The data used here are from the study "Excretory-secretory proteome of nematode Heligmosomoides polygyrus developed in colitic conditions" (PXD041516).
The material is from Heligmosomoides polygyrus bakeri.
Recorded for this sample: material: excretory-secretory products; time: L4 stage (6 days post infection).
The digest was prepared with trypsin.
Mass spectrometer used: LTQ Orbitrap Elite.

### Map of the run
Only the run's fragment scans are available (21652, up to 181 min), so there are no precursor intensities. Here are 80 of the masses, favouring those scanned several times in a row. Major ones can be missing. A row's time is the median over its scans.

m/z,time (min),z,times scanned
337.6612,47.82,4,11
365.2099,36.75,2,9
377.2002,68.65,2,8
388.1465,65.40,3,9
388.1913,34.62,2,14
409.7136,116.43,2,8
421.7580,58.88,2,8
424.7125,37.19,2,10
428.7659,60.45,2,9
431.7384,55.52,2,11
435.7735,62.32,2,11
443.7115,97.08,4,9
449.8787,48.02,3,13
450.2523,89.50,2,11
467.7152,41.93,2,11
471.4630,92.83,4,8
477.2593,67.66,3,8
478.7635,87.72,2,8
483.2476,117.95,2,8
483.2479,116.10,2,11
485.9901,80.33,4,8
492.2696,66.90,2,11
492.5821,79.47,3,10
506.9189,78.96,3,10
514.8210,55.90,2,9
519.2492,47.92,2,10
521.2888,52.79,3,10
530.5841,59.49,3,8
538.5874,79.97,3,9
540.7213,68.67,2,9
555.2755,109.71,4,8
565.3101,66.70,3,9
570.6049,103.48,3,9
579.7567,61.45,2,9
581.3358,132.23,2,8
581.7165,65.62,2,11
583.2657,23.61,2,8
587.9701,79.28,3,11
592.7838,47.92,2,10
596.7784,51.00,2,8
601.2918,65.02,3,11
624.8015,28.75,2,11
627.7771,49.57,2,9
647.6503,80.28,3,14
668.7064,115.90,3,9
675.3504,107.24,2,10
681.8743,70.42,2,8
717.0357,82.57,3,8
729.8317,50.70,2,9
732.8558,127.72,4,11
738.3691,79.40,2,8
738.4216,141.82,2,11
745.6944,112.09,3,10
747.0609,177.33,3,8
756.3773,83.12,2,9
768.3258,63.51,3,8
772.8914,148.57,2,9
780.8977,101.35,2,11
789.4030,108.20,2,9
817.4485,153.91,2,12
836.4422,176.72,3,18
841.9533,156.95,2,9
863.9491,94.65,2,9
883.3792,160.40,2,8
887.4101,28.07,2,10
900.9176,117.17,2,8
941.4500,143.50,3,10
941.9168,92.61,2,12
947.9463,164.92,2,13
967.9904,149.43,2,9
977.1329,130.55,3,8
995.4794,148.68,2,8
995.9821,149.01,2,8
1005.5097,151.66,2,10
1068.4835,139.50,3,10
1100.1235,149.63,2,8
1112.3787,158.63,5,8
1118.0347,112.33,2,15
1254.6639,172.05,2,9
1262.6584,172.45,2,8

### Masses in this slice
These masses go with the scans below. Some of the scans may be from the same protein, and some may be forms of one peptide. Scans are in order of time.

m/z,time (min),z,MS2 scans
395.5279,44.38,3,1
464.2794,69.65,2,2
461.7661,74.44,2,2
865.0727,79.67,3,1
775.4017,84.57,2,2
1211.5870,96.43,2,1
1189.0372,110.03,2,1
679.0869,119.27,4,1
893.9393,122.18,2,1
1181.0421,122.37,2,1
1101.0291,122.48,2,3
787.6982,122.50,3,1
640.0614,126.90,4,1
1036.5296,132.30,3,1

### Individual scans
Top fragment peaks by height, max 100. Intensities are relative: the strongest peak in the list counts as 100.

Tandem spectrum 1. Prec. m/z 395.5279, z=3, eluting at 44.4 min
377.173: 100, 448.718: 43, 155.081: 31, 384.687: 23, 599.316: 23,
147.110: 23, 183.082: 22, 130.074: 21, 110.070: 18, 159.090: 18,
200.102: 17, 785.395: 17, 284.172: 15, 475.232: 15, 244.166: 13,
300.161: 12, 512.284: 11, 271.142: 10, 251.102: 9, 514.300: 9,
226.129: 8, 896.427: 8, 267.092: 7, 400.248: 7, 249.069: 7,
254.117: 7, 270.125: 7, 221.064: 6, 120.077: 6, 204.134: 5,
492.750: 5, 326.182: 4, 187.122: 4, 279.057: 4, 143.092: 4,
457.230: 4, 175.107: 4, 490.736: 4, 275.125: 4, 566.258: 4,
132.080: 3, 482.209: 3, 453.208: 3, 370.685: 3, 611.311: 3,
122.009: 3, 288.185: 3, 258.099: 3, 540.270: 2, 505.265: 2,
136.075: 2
Candidate peptides:
  EAAQWSDIHK (0.99)
Annotated peaks:
- imm(H), 110.07
- imm(W), 159.09
- b3-18, 254.12
- internal AAQ, 271.14
- y2, 284.17
- y5^2, 300.16
- y6-17^2, 384.69
- y7-17^2, 448.72
- internal SDIH, 453.21
- y7^2, 457.23
- y8^2, 492.75
- y4, 512.28
- y5, 599.32
- y6, 785.40
- y7-17, 896.43

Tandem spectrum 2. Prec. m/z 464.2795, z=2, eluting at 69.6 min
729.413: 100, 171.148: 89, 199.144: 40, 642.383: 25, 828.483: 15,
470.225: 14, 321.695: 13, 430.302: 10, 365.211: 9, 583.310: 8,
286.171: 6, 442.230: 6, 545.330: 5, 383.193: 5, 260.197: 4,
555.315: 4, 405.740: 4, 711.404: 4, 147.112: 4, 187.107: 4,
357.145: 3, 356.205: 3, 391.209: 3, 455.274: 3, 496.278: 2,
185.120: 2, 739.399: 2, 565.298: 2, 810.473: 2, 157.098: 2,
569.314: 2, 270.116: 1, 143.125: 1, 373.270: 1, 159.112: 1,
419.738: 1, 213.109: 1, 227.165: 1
Candidate peptides:
  VVSPDGLIK (0.99)
Annotated peaks:
- y1, 147.11
- internal VS-28, 159.11
- a2, 171.15
- internal VS, 187.11
- b2, 199.14
- y2, 260.20
- y6^2, 321.70
- y7-18^2, 356.21
- y7^2, 365.21
- internal PDGL, 383.19
- y8-18^2, 405.74
- y4, 430.30
- precursor-18^2, 455.27
- internal PDGLI, 496.28
- y5, 545.33
- y6, 642.38
- y7-18, 711.40
- y7, 729.41
- y8-18, 810.47
- y8, 828.48

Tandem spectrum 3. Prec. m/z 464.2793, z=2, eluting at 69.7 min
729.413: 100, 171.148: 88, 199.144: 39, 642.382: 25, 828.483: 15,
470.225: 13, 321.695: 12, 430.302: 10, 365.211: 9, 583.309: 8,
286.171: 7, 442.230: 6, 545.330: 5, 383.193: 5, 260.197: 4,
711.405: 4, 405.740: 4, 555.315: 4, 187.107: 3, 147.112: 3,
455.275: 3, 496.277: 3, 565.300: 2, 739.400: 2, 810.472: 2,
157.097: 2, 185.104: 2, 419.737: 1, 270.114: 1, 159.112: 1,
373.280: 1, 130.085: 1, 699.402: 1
Same precursor as scan 2 and at about the same time. Shared peaks include scan 2's y2, y4, y5, y6, y6^2, y7, y7^2 and y8.
Candidate peptides:
  VVSPDGLIK (0.99)
Annotated peaks:
- y1-17, 130.09
- y1, 147.11
- internal VS-28, 159.11
- a2, 171.15
- internal VS, 187.11
- b2, 199.14
- y2, 260.20
- y6^2, 321.70
- y7^2, 365.21
- y3, 373.28
- internal PDGL, 383.19
- y8-18^2, 405.74
- y4, 430.30
- precursor-18^2, 455.28
- internal PDGLI, 496.28
- y5, 545.33
- y6, 642.38
- y7-18, 711.41
- y7, 729.41
- y8-18, 810.47
- y8, 828.48

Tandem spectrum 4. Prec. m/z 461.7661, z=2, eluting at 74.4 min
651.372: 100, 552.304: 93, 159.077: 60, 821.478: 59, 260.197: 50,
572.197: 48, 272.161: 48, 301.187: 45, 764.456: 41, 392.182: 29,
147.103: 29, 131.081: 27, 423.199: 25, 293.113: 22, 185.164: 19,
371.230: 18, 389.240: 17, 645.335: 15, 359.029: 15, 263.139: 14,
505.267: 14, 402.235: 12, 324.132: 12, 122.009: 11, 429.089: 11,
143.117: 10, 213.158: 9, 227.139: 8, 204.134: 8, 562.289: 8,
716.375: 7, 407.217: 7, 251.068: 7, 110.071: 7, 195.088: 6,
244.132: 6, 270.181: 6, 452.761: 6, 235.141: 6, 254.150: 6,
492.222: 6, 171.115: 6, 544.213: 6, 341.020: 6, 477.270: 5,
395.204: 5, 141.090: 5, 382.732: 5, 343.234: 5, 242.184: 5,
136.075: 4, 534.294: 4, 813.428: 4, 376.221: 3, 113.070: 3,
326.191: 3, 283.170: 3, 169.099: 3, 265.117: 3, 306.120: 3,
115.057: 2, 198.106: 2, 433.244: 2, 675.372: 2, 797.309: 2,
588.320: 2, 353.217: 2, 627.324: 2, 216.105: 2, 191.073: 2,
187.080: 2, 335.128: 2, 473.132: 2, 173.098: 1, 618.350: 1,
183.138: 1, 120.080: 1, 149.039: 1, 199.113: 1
Candidate peptides:
  TGLVYEIK (0.99)
Annotated peaks:
- a2, 131.08
- imm(Y), 136.08
- internal GL-28, 143.12
- b2, 159.08
- internal GL, 171.12
- internal LV-28, 185.16
- internal LV, 213.16
- b3-18, 254.15
- y2, 260.20
- internal VY, 263.14
- internal YE-28, 265.12
- internal GLV, 270.18
- b3, 272.16
- internal YE, 293.11
- y5^2, 326.19
- a4, 343.23
- b4-18, 353.22
- b4, 371.23
- internal LVY, 376.22
- y6^2, 382.73
- y3, 389.24
- internal VYE, 392.18
- y7-18^2, 402.24
- internal GLVY, 433.24
- precursor-18^2, 452.76
- internal LVYE, 505.27
- b5, 534.29
- y4, 552.30
- y5, 651.37
- y6, 764.46
- y7, 821.48

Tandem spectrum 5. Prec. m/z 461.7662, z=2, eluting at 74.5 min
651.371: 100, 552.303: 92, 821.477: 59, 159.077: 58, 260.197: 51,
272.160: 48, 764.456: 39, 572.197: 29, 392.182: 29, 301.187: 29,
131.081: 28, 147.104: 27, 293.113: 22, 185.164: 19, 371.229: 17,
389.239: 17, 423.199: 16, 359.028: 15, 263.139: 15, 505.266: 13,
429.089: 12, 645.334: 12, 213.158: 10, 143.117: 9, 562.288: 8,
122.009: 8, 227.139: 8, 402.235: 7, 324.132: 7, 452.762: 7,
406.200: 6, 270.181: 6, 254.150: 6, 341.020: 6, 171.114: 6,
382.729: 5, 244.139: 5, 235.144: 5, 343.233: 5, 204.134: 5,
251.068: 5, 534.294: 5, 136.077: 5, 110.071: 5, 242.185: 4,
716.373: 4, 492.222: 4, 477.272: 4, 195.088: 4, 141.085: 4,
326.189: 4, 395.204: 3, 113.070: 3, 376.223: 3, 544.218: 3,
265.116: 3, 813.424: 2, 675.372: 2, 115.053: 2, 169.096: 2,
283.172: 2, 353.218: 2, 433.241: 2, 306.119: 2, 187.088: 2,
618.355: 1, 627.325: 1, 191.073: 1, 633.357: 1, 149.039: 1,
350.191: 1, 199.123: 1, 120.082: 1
The same precursor as scan 4 and at about the same time. The peaks in common include scan 4's y2, y3, y4, y5, y5^2, y6, y6^2 and y7.
Candidate peptides:
  TGLVYEIK (0.99)
Annotated peaks:
- a2, 131.08
- imm(Y), 136.08
- internal GL-28, 143.12
- b2, 159.08
- internal GL, 171.11
- internal LV-28, 185.16
- internal LV, 213.16
- internal VY-28, 235.14
- y2-18, 242.19
- b3-18, 254.15
- y2, 260.20
- internal VY, 263.14
- internal YE-28, 265.12
- internal GLV, 270.18
- b3, 272.16
- internal YE, 293.11
- y5^2, 326.19
- a4, 343.23
- b4-18, 353.22
- b4, 371.23
- internal LVY, 376.22
- y6^2, 382.73
- y3, 389.24
- internal VYE, 392.18
- y7-18^2, 402.24
- internal YEI, 406.20
- internal GLVY, 433.24
- precursor-18^2, 452.76
- internal LVYE, 505.27
- b5, 534.29
- y4, 552.30
- y5-18, 633.36
- y5, 651.37
- y6, 764.46
- y7, 821.48

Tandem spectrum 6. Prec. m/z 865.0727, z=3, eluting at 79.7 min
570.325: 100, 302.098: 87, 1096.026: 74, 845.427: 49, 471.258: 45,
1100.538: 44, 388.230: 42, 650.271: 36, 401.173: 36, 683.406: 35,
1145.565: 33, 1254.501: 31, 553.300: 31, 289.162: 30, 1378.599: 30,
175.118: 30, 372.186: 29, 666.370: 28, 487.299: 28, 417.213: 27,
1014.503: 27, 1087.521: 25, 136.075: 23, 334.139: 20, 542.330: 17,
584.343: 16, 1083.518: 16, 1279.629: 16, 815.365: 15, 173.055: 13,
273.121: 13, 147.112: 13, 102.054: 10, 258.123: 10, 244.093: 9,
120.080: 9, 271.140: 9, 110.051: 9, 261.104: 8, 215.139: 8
Candidate peptides:
  DGEVYIGGHGTEYIDQNQQVVNR selected as M+2 (0.90)
Annotated peaks:
- imm(E), 102.05
- imm(Y), 136.08
- b2, 173.06
- y1, 175.12
- internal DQ, 244.09
- y2, 289.16
- b3, 302.10
- y3, 388.23
- b4, 401.17
- y4, 487.30
- y18^2, 1014.50
- y9-17, 1083.52
- y19-17^2, 1087.52
- y19^2, 1096.03
- y9, 1100.54
- y20^2, 1145.57
- b13, 1378.60

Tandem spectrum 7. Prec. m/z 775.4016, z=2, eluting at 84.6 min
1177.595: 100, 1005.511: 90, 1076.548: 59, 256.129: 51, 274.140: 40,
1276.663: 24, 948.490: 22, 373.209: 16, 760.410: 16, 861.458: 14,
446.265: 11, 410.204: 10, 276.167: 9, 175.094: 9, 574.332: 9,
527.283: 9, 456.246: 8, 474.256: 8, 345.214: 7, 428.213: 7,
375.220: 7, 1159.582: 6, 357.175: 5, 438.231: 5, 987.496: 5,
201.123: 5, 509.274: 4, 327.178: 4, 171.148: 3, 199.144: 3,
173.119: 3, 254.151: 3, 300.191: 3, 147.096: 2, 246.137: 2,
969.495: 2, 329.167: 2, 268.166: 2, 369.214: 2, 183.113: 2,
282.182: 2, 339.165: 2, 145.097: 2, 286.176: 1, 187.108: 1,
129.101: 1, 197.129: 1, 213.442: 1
Candidate peptides:
  SSVVTAGSTWQAVTR (0.99)
Annotated peaks:
- internal VV-28, 171.15
- internal VT-18, 183.11
- internal SV, 187.11
- internal VV, 199.14
- internal VT, 201.12
- b3-18, 256.13
- internal SVV-18, 268.17
- b3, 274.14
- y2, 276.17
- internal VVT-18, 282.18
- internal SVV, 286.18
- internal VVT, 300.19
- a4, 345.21
- b4, 373.21
- b5-18, 456.25
- b5, 474.26
- b6-18, 527.28
- y5, 574.33
- y6, 760.41
- y7, 861.46
- y8, 948.49
- y9-18, 987.50
- y9, 1005.51
- y10, 1076.55
- y11-18, 1159.58
- y11, 1177.60
- y12, 1276.66

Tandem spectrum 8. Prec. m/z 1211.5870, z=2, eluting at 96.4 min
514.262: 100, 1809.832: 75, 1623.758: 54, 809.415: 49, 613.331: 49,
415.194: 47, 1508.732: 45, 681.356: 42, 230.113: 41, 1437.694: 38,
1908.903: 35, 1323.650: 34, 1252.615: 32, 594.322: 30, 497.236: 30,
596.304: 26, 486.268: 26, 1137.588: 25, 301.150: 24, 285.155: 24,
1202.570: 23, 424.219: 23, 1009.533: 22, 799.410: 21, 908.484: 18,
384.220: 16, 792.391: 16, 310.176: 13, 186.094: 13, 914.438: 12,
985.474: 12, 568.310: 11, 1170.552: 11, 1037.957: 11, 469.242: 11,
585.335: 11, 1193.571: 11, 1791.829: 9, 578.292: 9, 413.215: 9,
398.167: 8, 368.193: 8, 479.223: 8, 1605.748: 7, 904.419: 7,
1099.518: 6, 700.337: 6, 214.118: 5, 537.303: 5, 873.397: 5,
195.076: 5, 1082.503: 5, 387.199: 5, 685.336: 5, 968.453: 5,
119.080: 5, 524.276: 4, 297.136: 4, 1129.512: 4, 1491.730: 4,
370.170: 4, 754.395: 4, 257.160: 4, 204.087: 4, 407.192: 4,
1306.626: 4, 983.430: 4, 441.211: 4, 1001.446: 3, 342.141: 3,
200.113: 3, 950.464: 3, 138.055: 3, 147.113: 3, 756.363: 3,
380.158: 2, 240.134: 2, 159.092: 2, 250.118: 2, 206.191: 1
Candidate peptides:
  TQANVVWDANADQTVQSGLNYK (0.99)
Annotated peaks:
- y1, 147.11
- imm(W), 159.09
- internal NV, 214.12
- b2, 230.11
- internal ANV, 285.16
- b3, 301.15
- y2, 310.18
- a4, 387.20
- b4-17, 398.17
- y3-17, 407.19
- internal QANV, 413.22
- b4, 415.19
- y3, 424.22
- a5, 486.27
- b5-17, 497.24
- b5, 514.26
- y4, 537.30
- a6, 585.34
- y5, 594.32
- b6-17, 596.30
- b6, 613.33
- y6, 681.36
- y7-17, 792.39
- b7, 799.41
- y7, 809.42
- y8, 908.48
- b8, 914.44
- b9-17, 968.45
- b9, 985.47
- y9, 1009.53
- b10, 1099.52
- y10, 1137.59
- b11, 1170.55
- precursor-18^2, 1202.57
- y11, 1252.62
- y12-17, 1306.63
- y12, 1323.65
- y13, 1437.69
- y14, 1508.73
- y15-18, 1605.75
- y15, 1623.76
- y16-18, 1791.83
- y16, 1809.83
- y17, 1908.90

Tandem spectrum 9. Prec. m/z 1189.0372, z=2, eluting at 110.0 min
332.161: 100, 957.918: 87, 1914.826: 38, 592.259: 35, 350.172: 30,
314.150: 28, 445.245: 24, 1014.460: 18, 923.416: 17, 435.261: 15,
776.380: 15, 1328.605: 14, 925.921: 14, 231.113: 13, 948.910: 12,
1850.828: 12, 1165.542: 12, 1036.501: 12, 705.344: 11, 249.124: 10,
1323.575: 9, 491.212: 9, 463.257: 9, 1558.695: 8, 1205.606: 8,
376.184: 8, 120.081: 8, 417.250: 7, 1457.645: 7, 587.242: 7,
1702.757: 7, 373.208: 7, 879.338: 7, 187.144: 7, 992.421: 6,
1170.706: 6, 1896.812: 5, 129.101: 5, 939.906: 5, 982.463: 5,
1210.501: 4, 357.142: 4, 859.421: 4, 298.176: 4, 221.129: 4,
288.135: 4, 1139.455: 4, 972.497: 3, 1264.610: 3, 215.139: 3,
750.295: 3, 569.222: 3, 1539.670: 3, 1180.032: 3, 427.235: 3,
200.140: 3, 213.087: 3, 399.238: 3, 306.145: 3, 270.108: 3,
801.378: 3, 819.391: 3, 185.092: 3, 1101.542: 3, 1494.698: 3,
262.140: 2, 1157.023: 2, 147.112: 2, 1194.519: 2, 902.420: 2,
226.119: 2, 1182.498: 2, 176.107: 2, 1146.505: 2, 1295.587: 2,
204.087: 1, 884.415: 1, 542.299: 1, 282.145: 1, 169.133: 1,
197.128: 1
Candidate peptides:
  FTTLPDGSTEYEIM(ox)AITDNDK (0.99)
Annotated peaks:
- imm(F), 120.08
- y1-18, 129.10
- y1, 147.11
- internal PD-28, 185.09
- internal TL-28, 187.14
- internal TL-18, 197.13
- internal PD, 213.09
- internal TL, 215.14
- a2, 221.13
- b2-18, 231.11
- b2, 249.12
- y2, 262.14
- internal PDG, 270.11
- b3-18, 332.16
- b3, 350.17
- internal PDGS, 357.14
- y3, 376.18
- a4, 435.26
- b4-18, 445.25
- b4, 463.26
- y4, 491.21
- b5-18, 542.30
- y5, 592.26
- y6, 705.34
- y7, 776.38
- b8-18, 801.38
- b8, 819.39
- y8-64, 859.42
- b9-18, 902.42
- y8, 923.42
- y17-64^2, 925.92
- y17-18^2, 948.91
- y17^2, 957.92
- y9-64, 972.50
- y18-64^2, 982.46
- y18^2, 1014.46
- y9, 1036.50
- y10-64, 1101.54
- y10, 1165.54
- precursor-18^2, 1180.03
- y11-64, 1264.61
- b12-18, 1323.58
- y11, 1328.61
- y12, 1457.65
- y13-64, 1494.70
- y13, 1558.70
- y15, 1702.76
- y17-64, 1850.83
- y17-18, 1896.81
- y17, 1914.83

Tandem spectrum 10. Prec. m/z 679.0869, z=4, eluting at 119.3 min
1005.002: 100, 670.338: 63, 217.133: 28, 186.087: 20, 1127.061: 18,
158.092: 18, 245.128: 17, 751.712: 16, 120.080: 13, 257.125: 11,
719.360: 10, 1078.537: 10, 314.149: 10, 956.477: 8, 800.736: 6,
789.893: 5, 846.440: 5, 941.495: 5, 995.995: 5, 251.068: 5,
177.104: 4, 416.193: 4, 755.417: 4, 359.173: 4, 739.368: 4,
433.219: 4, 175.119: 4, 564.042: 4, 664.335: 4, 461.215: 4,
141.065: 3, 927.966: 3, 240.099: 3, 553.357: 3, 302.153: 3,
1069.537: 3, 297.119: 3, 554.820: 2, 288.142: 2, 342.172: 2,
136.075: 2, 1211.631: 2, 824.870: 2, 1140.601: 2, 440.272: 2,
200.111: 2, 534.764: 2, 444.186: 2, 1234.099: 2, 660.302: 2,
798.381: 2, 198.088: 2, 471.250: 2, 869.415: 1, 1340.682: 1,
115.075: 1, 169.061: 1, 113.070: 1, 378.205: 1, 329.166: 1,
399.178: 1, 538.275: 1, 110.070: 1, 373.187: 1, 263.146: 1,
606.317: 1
Candidate peptides:
  NAAGFPFPGYLTHEAAQWSDIHKR (0.99)
Annotated peaks:
- imm(H), 110.07
- imm(F), 120.08
- imm(Y), 136.08
- a2, 158.09
- b2-17, 169.06
- y1, 175.12
- b2, 186.09
- internal FP-28, 217.13
- b3-17, 240.10
- internal FP, 245.13
- b3, 257.13
- b4-17, 297.12
- b4, 314.15
- internal AGFP, 373.19
- internal YLT, 378.21
- a5, 433.22
- y3, 440.27
- b5-17, 444.19
- b5, 461.22
- y7^2, 471.25
- y4, 553.36
- y10^2, 606.32
- y17^3, 670.34
- y18^3, 719.36
- y12^2, 739.37
- y19^3, 751.71
- y6, 755.42
- y13^2, 789.89
- y20^3, 800.74
- y14^2, 846.44
- y15^2, 927.97
- y7, 941.50
- y16^2, 956.48
- y17-18^2, 996.00
- y17^2, 1005.00
- y18^2, 1078.54
- y19^2, 1127.06
- y9, 1140.60
- y10, 1211.63
- y11, 1340.68

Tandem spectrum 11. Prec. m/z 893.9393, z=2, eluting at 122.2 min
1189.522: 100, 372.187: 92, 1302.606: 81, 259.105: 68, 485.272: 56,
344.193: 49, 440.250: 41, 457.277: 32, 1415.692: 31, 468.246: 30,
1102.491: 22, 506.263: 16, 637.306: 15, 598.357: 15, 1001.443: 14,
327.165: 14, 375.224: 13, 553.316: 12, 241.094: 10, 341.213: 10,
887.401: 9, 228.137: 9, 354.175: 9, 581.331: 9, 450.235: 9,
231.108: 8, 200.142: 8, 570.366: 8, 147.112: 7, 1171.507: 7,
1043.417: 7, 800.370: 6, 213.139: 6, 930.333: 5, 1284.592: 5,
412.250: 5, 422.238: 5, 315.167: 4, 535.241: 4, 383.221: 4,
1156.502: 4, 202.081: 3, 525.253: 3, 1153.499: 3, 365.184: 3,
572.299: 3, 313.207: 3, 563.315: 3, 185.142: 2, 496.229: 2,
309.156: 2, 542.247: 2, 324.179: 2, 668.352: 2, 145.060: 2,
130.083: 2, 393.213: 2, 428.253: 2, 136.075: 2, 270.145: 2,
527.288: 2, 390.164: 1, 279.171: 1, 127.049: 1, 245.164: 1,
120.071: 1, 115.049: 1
Candidate peptides:
  GSNLLISTNSYMMDLK (0.99)
Annotated peaks:
- b2-18, 127.05
- imm(Y), 136.08
- b2, 145.06
- y1, 147.11
- internal SN, 202.08
- a3, 231.11
- b3-18, 241.09
- b3, 259.11
- internal SNL, 315.17
- a4, 344.19
- b4-18, 354.18
- b4, 372.19
- y3, 375.22
- internal STNS, 390.16
- internal SNLL, 428.25
- a5, 457.28
- b5-17, 468.25
- b5, 485.27
- y4, 506.26
- b6-17, 581.33
- b6, 598.36
- y5, 637.31
- y6, 800.37
- y7, 887.40
- y8, 1001.44
- y9, 1102.49
- y10-18, 1171.51
- y10, 1189.52
- y11-18, 1284.59
- y11, 1302.61
- y12, 1415.69

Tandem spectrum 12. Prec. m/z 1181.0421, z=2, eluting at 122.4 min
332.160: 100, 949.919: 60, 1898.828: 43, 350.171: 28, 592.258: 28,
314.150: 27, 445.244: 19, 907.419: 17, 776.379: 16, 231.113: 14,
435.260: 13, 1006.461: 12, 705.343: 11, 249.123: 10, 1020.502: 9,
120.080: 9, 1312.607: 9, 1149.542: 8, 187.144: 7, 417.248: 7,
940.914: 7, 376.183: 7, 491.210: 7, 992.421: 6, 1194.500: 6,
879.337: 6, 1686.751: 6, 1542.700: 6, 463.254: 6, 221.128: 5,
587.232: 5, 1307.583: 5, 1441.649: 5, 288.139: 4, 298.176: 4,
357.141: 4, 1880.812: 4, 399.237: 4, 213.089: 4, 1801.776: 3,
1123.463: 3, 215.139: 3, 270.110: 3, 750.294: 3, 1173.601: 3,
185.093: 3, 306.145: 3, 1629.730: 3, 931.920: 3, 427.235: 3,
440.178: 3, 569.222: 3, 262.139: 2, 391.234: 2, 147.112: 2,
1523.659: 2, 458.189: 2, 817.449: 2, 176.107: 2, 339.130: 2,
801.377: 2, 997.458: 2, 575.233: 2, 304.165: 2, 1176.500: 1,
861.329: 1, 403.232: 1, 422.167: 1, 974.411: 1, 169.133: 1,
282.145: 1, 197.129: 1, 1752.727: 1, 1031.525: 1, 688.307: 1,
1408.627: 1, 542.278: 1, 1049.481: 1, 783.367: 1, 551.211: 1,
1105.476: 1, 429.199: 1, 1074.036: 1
Relative to scan 9, the neutral mass is about 15.99 Da lighter. Shared peaks include scan 9's b4, y1, y2, y3, y4, y5, y6 and y7. Moved by the same mass: scan 9's y8 to 907.42, y9 to 1020.50, y10 to 1149.54, y11 to 1312.61, y12 to 1441.65.
Candidate peptides:
  FTTLPDGSTEYEIMAITDNDK (0.99)
Annotated peaks:
- imm(F), 120.08
- y1, 147.11
- internal PD-28, 185.09
- internal TL-28, 187.14
- internal TL-18, 197.13
- internal PD, 213.09
- internal TL, 215.14
- a2, 221.13
- b2-18, 231.11
- b2, 249.12
- y2, 262.14
- internal PDG, 270.11
- b3-18, 332.16
- b3, 350.17
- internal PDGS, 357.14
- y3, 376.18
- a4, 435.26
- b4-18, 445.24
- internal PDGST, 458.19
- b4, 463.25
- y4, 491.21
- y5-17, 575.23
- internal PDGSTE, 587.23
- y5, 592.26
- y6, 705.34
- y7, 776.38
- b8-18, 801.38
- y8, 907.42
- y17-18^2, 940.91
- y17^2, 949.92
- y18-18^2, 997.46
- y18^2, 1006.46
- y9, 1020.50
- b10, 1049.48
- y10, 1149.54
- y11, 1312.61
- y12, 1441.65
- y13, 1542.70
- y14, 1629.73
- y15, 1686.75
- y16, 1801.78
- y17-18, 1880.81
- y17, 1898.83

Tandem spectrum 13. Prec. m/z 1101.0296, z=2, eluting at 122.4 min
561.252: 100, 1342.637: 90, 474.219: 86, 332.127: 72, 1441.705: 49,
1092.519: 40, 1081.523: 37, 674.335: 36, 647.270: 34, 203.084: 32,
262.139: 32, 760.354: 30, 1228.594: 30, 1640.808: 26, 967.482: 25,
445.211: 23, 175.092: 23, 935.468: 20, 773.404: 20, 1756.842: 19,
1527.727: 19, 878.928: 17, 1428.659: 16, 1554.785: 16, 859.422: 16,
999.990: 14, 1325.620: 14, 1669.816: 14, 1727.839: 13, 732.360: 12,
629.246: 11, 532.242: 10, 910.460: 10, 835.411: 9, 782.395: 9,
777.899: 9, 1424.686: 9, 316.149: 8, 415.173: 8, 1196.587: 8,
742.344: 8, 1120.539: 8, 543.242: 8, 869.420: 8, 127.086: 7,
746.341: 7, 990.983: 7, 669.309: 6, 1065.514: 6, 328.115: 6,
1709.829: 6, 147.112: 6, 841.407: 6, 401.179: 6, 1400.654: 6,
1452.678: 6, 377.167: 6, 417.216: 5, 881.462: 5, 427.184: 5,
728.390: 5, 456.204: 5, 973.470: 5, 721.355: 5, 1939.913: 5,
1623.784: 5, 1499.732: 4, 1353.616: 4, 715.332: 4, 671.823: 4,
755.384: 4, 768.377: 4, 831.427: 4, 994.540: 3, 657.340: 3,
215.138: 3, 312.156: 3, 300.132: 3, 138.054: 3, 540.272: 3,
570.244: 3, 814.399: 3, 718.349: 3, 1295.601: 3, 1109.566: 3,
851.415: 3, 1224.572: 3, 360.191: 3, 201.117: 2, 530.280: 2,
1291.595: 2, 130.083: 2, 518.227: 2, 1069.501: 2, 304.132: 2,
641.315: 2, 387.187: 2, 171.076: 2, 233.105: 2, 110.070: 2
Candidate peptides:
  AMELSDLVNFNGHVISPDDK (0.99)
Annotated peaks:
- imm(H), 110.07
- y1, 147.11
- a2, 175.09
- b2, 203.08
- y2, 262.14
- a3, 304.13
- internal LSD, 316.15
- internal PDD, 328.12
- b3, 332.13
- y3, 377.17
- a4, 417.22
- b4, 445.21
- y4-18, 456.20
- y4, 474.22
- b5, 532.24
- y5-18, 543.24
- y5, 561.25
- b6, 647.27
- y12^2, 671.82
- y6, 674.34
- y13^2, 721.36
- a7, 732.36
- b7-18, 742.34
- b7, 760.35
- y7, 773.40
- y14^2, 777.90
- a8, 831.43
- y15^2, 835.41
- b8-18, 841.41
- b8, 859.42
- y16^2, 878.93
- y8, 910.46
- y17^2, 935.47
- y9, 967.48
- b9, 973.47
- y18-18^2, 990.98
- y18^2, 999.99
- y19^2, 1065.51
- y10, 1081.52
- precursor-17^2, 1092.52
- b10, 1120.54
- y11, 1228.59
- b12, 1291.60
- y12-17, 1325.62
- y12, 1342.64
- a13, 1400.65
- y13-17, 1424.69
- b13, 1428.66
- y13, 1441.71
- a14, 1499.73
- b14, 1527.73
- y14, 1554.79
- b15-17, 1623.78
- b15, 1640.81
- y15, 1669.82
- b16-18, 1709.83
- b16, 1727.84
- y16, 1756.84
- b18, 1939.91

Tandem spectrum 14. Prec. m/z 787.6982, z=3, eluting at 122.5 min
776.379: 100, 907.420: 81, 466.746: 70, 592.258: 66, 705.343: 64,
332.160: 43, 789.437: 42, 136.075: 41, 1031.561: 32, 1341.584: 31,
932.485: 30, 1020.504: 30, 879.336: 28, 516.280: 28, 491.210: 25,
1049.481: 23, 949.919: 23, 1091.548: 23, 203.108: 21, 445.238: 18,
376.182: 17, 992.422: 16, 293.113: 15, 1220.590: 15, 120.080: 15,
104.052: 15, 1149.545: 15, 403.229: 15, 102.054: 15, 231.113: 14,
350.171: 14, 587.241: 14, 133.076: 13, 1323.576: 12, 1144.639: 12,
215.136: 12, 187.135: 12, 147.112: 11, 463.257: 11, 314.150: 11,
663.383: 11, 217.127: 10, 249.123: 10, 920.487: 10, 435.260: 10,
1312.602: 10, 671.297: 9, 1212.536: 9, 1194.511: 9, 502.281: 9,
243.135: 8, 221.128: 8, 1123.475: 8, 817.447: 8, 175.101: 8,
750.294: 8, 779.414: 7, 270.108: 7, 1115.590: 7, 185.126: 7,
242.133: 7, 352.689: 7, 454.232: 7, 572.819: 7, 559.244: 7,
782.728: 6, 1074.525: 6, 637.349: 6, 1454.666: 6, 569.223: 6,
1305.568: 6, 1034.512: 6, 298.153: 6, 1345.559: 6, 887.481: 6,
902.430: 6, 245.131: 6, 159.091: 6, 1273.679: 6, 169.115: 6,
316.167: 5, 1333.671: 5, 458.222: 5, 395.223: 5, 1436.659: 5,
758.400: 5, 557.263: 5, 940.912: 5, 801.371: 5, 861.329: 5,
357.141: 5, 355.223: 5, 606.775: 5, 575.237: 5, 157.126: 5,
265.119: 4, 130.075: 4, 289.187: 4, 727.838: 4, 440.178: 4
The same neutral mass as scan 12, in a different charge state and at about the same time. The peaks in common include scan 12's y5, y6, y7, y8, y9, y10, y11 and y17^2.
Candidate peptides:
  FTTLPDGSTEYEIMAITDNDK (0.99)
Annotated peaks:
- imm(E), 102.05
- imm(M), 104.05
- imm(F), 120.08
- imm(Y), 136.08
- y1, 147.11
- a2, 221.13
- b2-18, 231.11
- internal EI, 243.14
- internal IM, 245.13
- b2, 249.12
- internal EY-28, 265.12
- internal PDG, 270.11
- internal EY, 293.11
- internal IMA, 316.17
- b3-18, 332.16
- b3, 350.17
- internal PDGS, 357.14
- y3, 376.18
- a4, 435.26
- b4, 463.26
- y4, 491.21
- y5-17, 575.24
- y5, 592.26
- y6, 705.34
- y7, 776.38
- b8-18, 801.37
- b9-18, 902.43
- y8, 907.42
- y17-18^2, 940.91
- y17^2, 949.92
- y9, 1020.50
- b10, 1049.48
- y10, 1149.55
- b11, 1212.54
- y11, 1312.60
- b12-18, 1323.58
- b12, 1341.58
- b13-18, 1436.66
- b13, 1454.67

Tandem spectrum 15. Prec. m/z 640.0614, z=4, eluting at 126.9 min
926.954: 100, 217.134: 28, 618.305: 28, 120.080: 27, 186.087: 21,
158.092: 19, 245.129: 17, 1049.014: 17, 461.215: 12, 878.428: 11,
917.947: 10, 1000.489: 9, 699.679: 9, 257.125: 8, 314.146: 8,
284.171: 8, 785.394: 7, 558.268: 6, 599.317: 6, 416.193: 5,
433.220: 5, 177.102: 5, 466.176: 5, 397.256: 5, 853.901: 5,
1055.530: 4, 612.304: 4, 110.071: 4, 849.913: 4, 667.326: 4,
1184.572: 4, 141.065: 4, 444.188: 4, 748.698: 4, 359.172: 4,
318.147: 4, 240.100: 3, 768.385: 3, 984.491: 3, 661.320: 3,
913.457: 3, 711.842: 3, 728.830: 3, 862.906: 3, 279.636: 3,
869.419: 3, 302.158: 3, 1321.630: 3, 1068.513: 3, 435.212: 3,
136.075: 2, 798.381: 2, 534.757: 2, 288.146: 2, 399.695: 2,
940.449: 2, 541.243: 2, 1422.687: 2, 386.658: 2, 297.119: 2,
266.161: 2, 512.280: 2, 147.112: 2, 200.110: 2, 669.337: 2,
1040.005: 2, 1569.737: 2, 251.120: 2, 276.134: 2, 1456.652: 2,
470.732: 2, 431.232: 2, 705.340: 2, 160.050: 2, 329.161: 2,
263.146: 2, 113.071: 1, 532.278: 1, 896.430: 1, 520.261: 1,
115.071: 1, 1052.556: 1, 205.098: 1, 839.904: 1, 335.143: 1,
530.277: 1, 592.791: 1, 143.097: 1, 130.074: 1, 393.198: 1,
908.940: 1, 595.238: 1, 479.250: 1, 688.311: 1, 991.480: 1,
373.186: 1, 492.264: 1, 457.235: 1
Against scan 10, this peptide measures about 156.10 Da lighter. Recurring here: that scan's b2, b3, b4 and b5. Moved by the same mass, divided by the ion's charge: scan 10's y3 to 284.17 (y2 here), y4 to 397.26 (y3 here), y6 to 599.32 (y5 here), y7 to 785.39 (y6 here), y7^2 to 393.20 (y6^2 here).
Candidate peptides:
  NAAGFPFPGYLTHEAAQWSDIHK (0.99)
Annotated peaks:
- imm(H), 110.07
- imm(F), 120.08
- imm(Y), 136.08
- y1, 147.11
- a2, 158.09
- internal GF-28, 177.10
- b2, 186.09
- internal GF, 205.10
- internal FP-28, 217.13
- b3-17, 240.10
- internal FP, 245.13
- b3, 257.13
- y2-18, 266.16
- internal AGF, 276.13
- y2, 284.17
- b4-17, 297.12
- b4, 314.15
- internal PGY, 318.15
- internal AGFP, 373.19
- y6^2, 393.20
- y3, 397.26
- internal PGYL, 431.23
- a5, 433.22
- b5-17, 444.19
- y7^2, 457.24
- b5, 461.22
- y4, 512.28
- a6, 530.28
- internal PGYLT, 532.28
- b6-17, 541.24
- b6, 558.27
- y10^2, 592.79
- y5, 599.32
- y16^3, 618.31
- y11^2, 661.32
- y17^3, 667.33
- internal PGYLTH, 669.34
- b7-17, 688.31
- y18^3, 699.68
- b7, 705.34
- y12^2, 711.84
- y19^3, 748.70
- y13^2, 768.39
- y6, 785.39
- y14^2, 849.91
- y15-18^2, 869.42
- y15^2, 878.43
- y7-17, 896.43
- y7, 913.46
- y16-18^2, 917.95
- y16^2, 926.95
- y8, 984.49
- y17-18^2, 991.48
- y17^2, 1000.49
- y18-18^2, 1040.01
- y18^2, 1049.01
- y9, 1055.53
- y10, 1184.57
- y11, 1321.63
- y12, 1422.69

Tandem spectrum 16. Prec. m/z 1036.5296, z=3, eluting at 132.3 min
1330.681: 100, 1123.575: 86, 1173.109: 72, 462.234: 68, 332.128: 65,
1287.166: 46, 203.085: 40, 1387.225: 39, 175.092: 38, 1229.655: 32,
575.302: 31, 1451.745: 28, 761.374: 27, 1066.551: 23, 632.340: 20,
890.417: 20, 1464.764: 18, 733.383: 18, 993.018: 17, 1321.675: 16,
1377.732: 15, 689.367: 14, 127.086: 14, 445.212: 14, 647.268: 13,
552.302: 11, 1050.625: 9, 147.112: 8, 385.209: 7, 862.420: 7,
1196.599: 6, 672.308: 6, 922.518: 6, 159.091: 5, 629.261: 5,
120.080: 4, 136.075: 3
Candidate peptides:
  AMELSDLVNFNGHVISPDDKTGLVYEIK selected as M+3 (0.99)
Annotated peaks:
- imm(F), 120.08
- imm(Y), 136.08
- y1, 147.11
- a2, 175.09
- b2, 203.09
- b3, 332.13
- b4, 445.21
- y4, 552.30
- b6-18, 629.26
- b6, 647.27
- y12^2, 689.37
- y8, 922.52
- y18^2, 993.02
- y9, 1050.63
- y19^2, 1066.55
- y20^2, 1123.58
- y21^2, 1173.11
- y22^2, 1229.66
- y23^2, 1287.17
- y24-18^2, 1321.68
- y24^2, 1330.68
- y12, 1377.73
- y25^2, 1387.23
- y26^2, 1451.75
- y13, 1464.76

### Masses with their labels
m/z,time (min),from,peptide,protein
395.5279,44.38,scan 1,EAAQWSDIHK,apy-2
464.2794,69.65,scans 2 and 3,VVSPDGLIK,apy-2
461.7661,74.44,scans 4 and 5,TGLVYEIK,apy-2
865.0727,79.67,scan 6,DGEVYIGGHGTEYIDQNQQVVNR selected as M+2,apy-2
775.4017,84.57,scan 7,SSVVTAGSTWQAVTR,apy-2
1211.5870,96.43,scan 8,TQANVVWDANADQTVQSGLNYK,apy-2
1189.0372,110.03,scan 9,FTTLPDGSTEYEIM(ox)AITDNDK,apy-2
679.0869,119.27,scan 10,NAAGFPFPGYLTHEAAQWSDIHKR,apy-2
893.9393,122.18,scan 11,GSNLLISTNSYMMDLK,apy-2
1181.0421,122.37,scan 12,FTTLPDGSTEYEIMAITDNDK,apy-2
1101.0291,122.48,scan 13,AMELSDLVNFNGHVISPDDK,apy-2
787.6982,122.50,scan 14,FTTLPDGSTEYEIMAITDNDK,apy-2
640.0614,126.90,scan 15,NAAGFPFPGYLTHEAAQWSDIHK,apy-2
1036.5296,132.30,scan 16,AMELSDLVNFNGHVISPDDKTGLVYEIK selected as M+3,apy-2

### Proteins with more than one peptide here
- Scans 1, 2, 3, 4, 5, 6, 7, 8, 9, 10, 11, 12, 13, 14, 15 and 16: 12 peptides of Apyrase-2 (apy-2, G4WZX8). These scans cover residues 44-79, 90-111, 114-141, 171-193, 200-208, 221-244 and 266-281 of its 353 residues.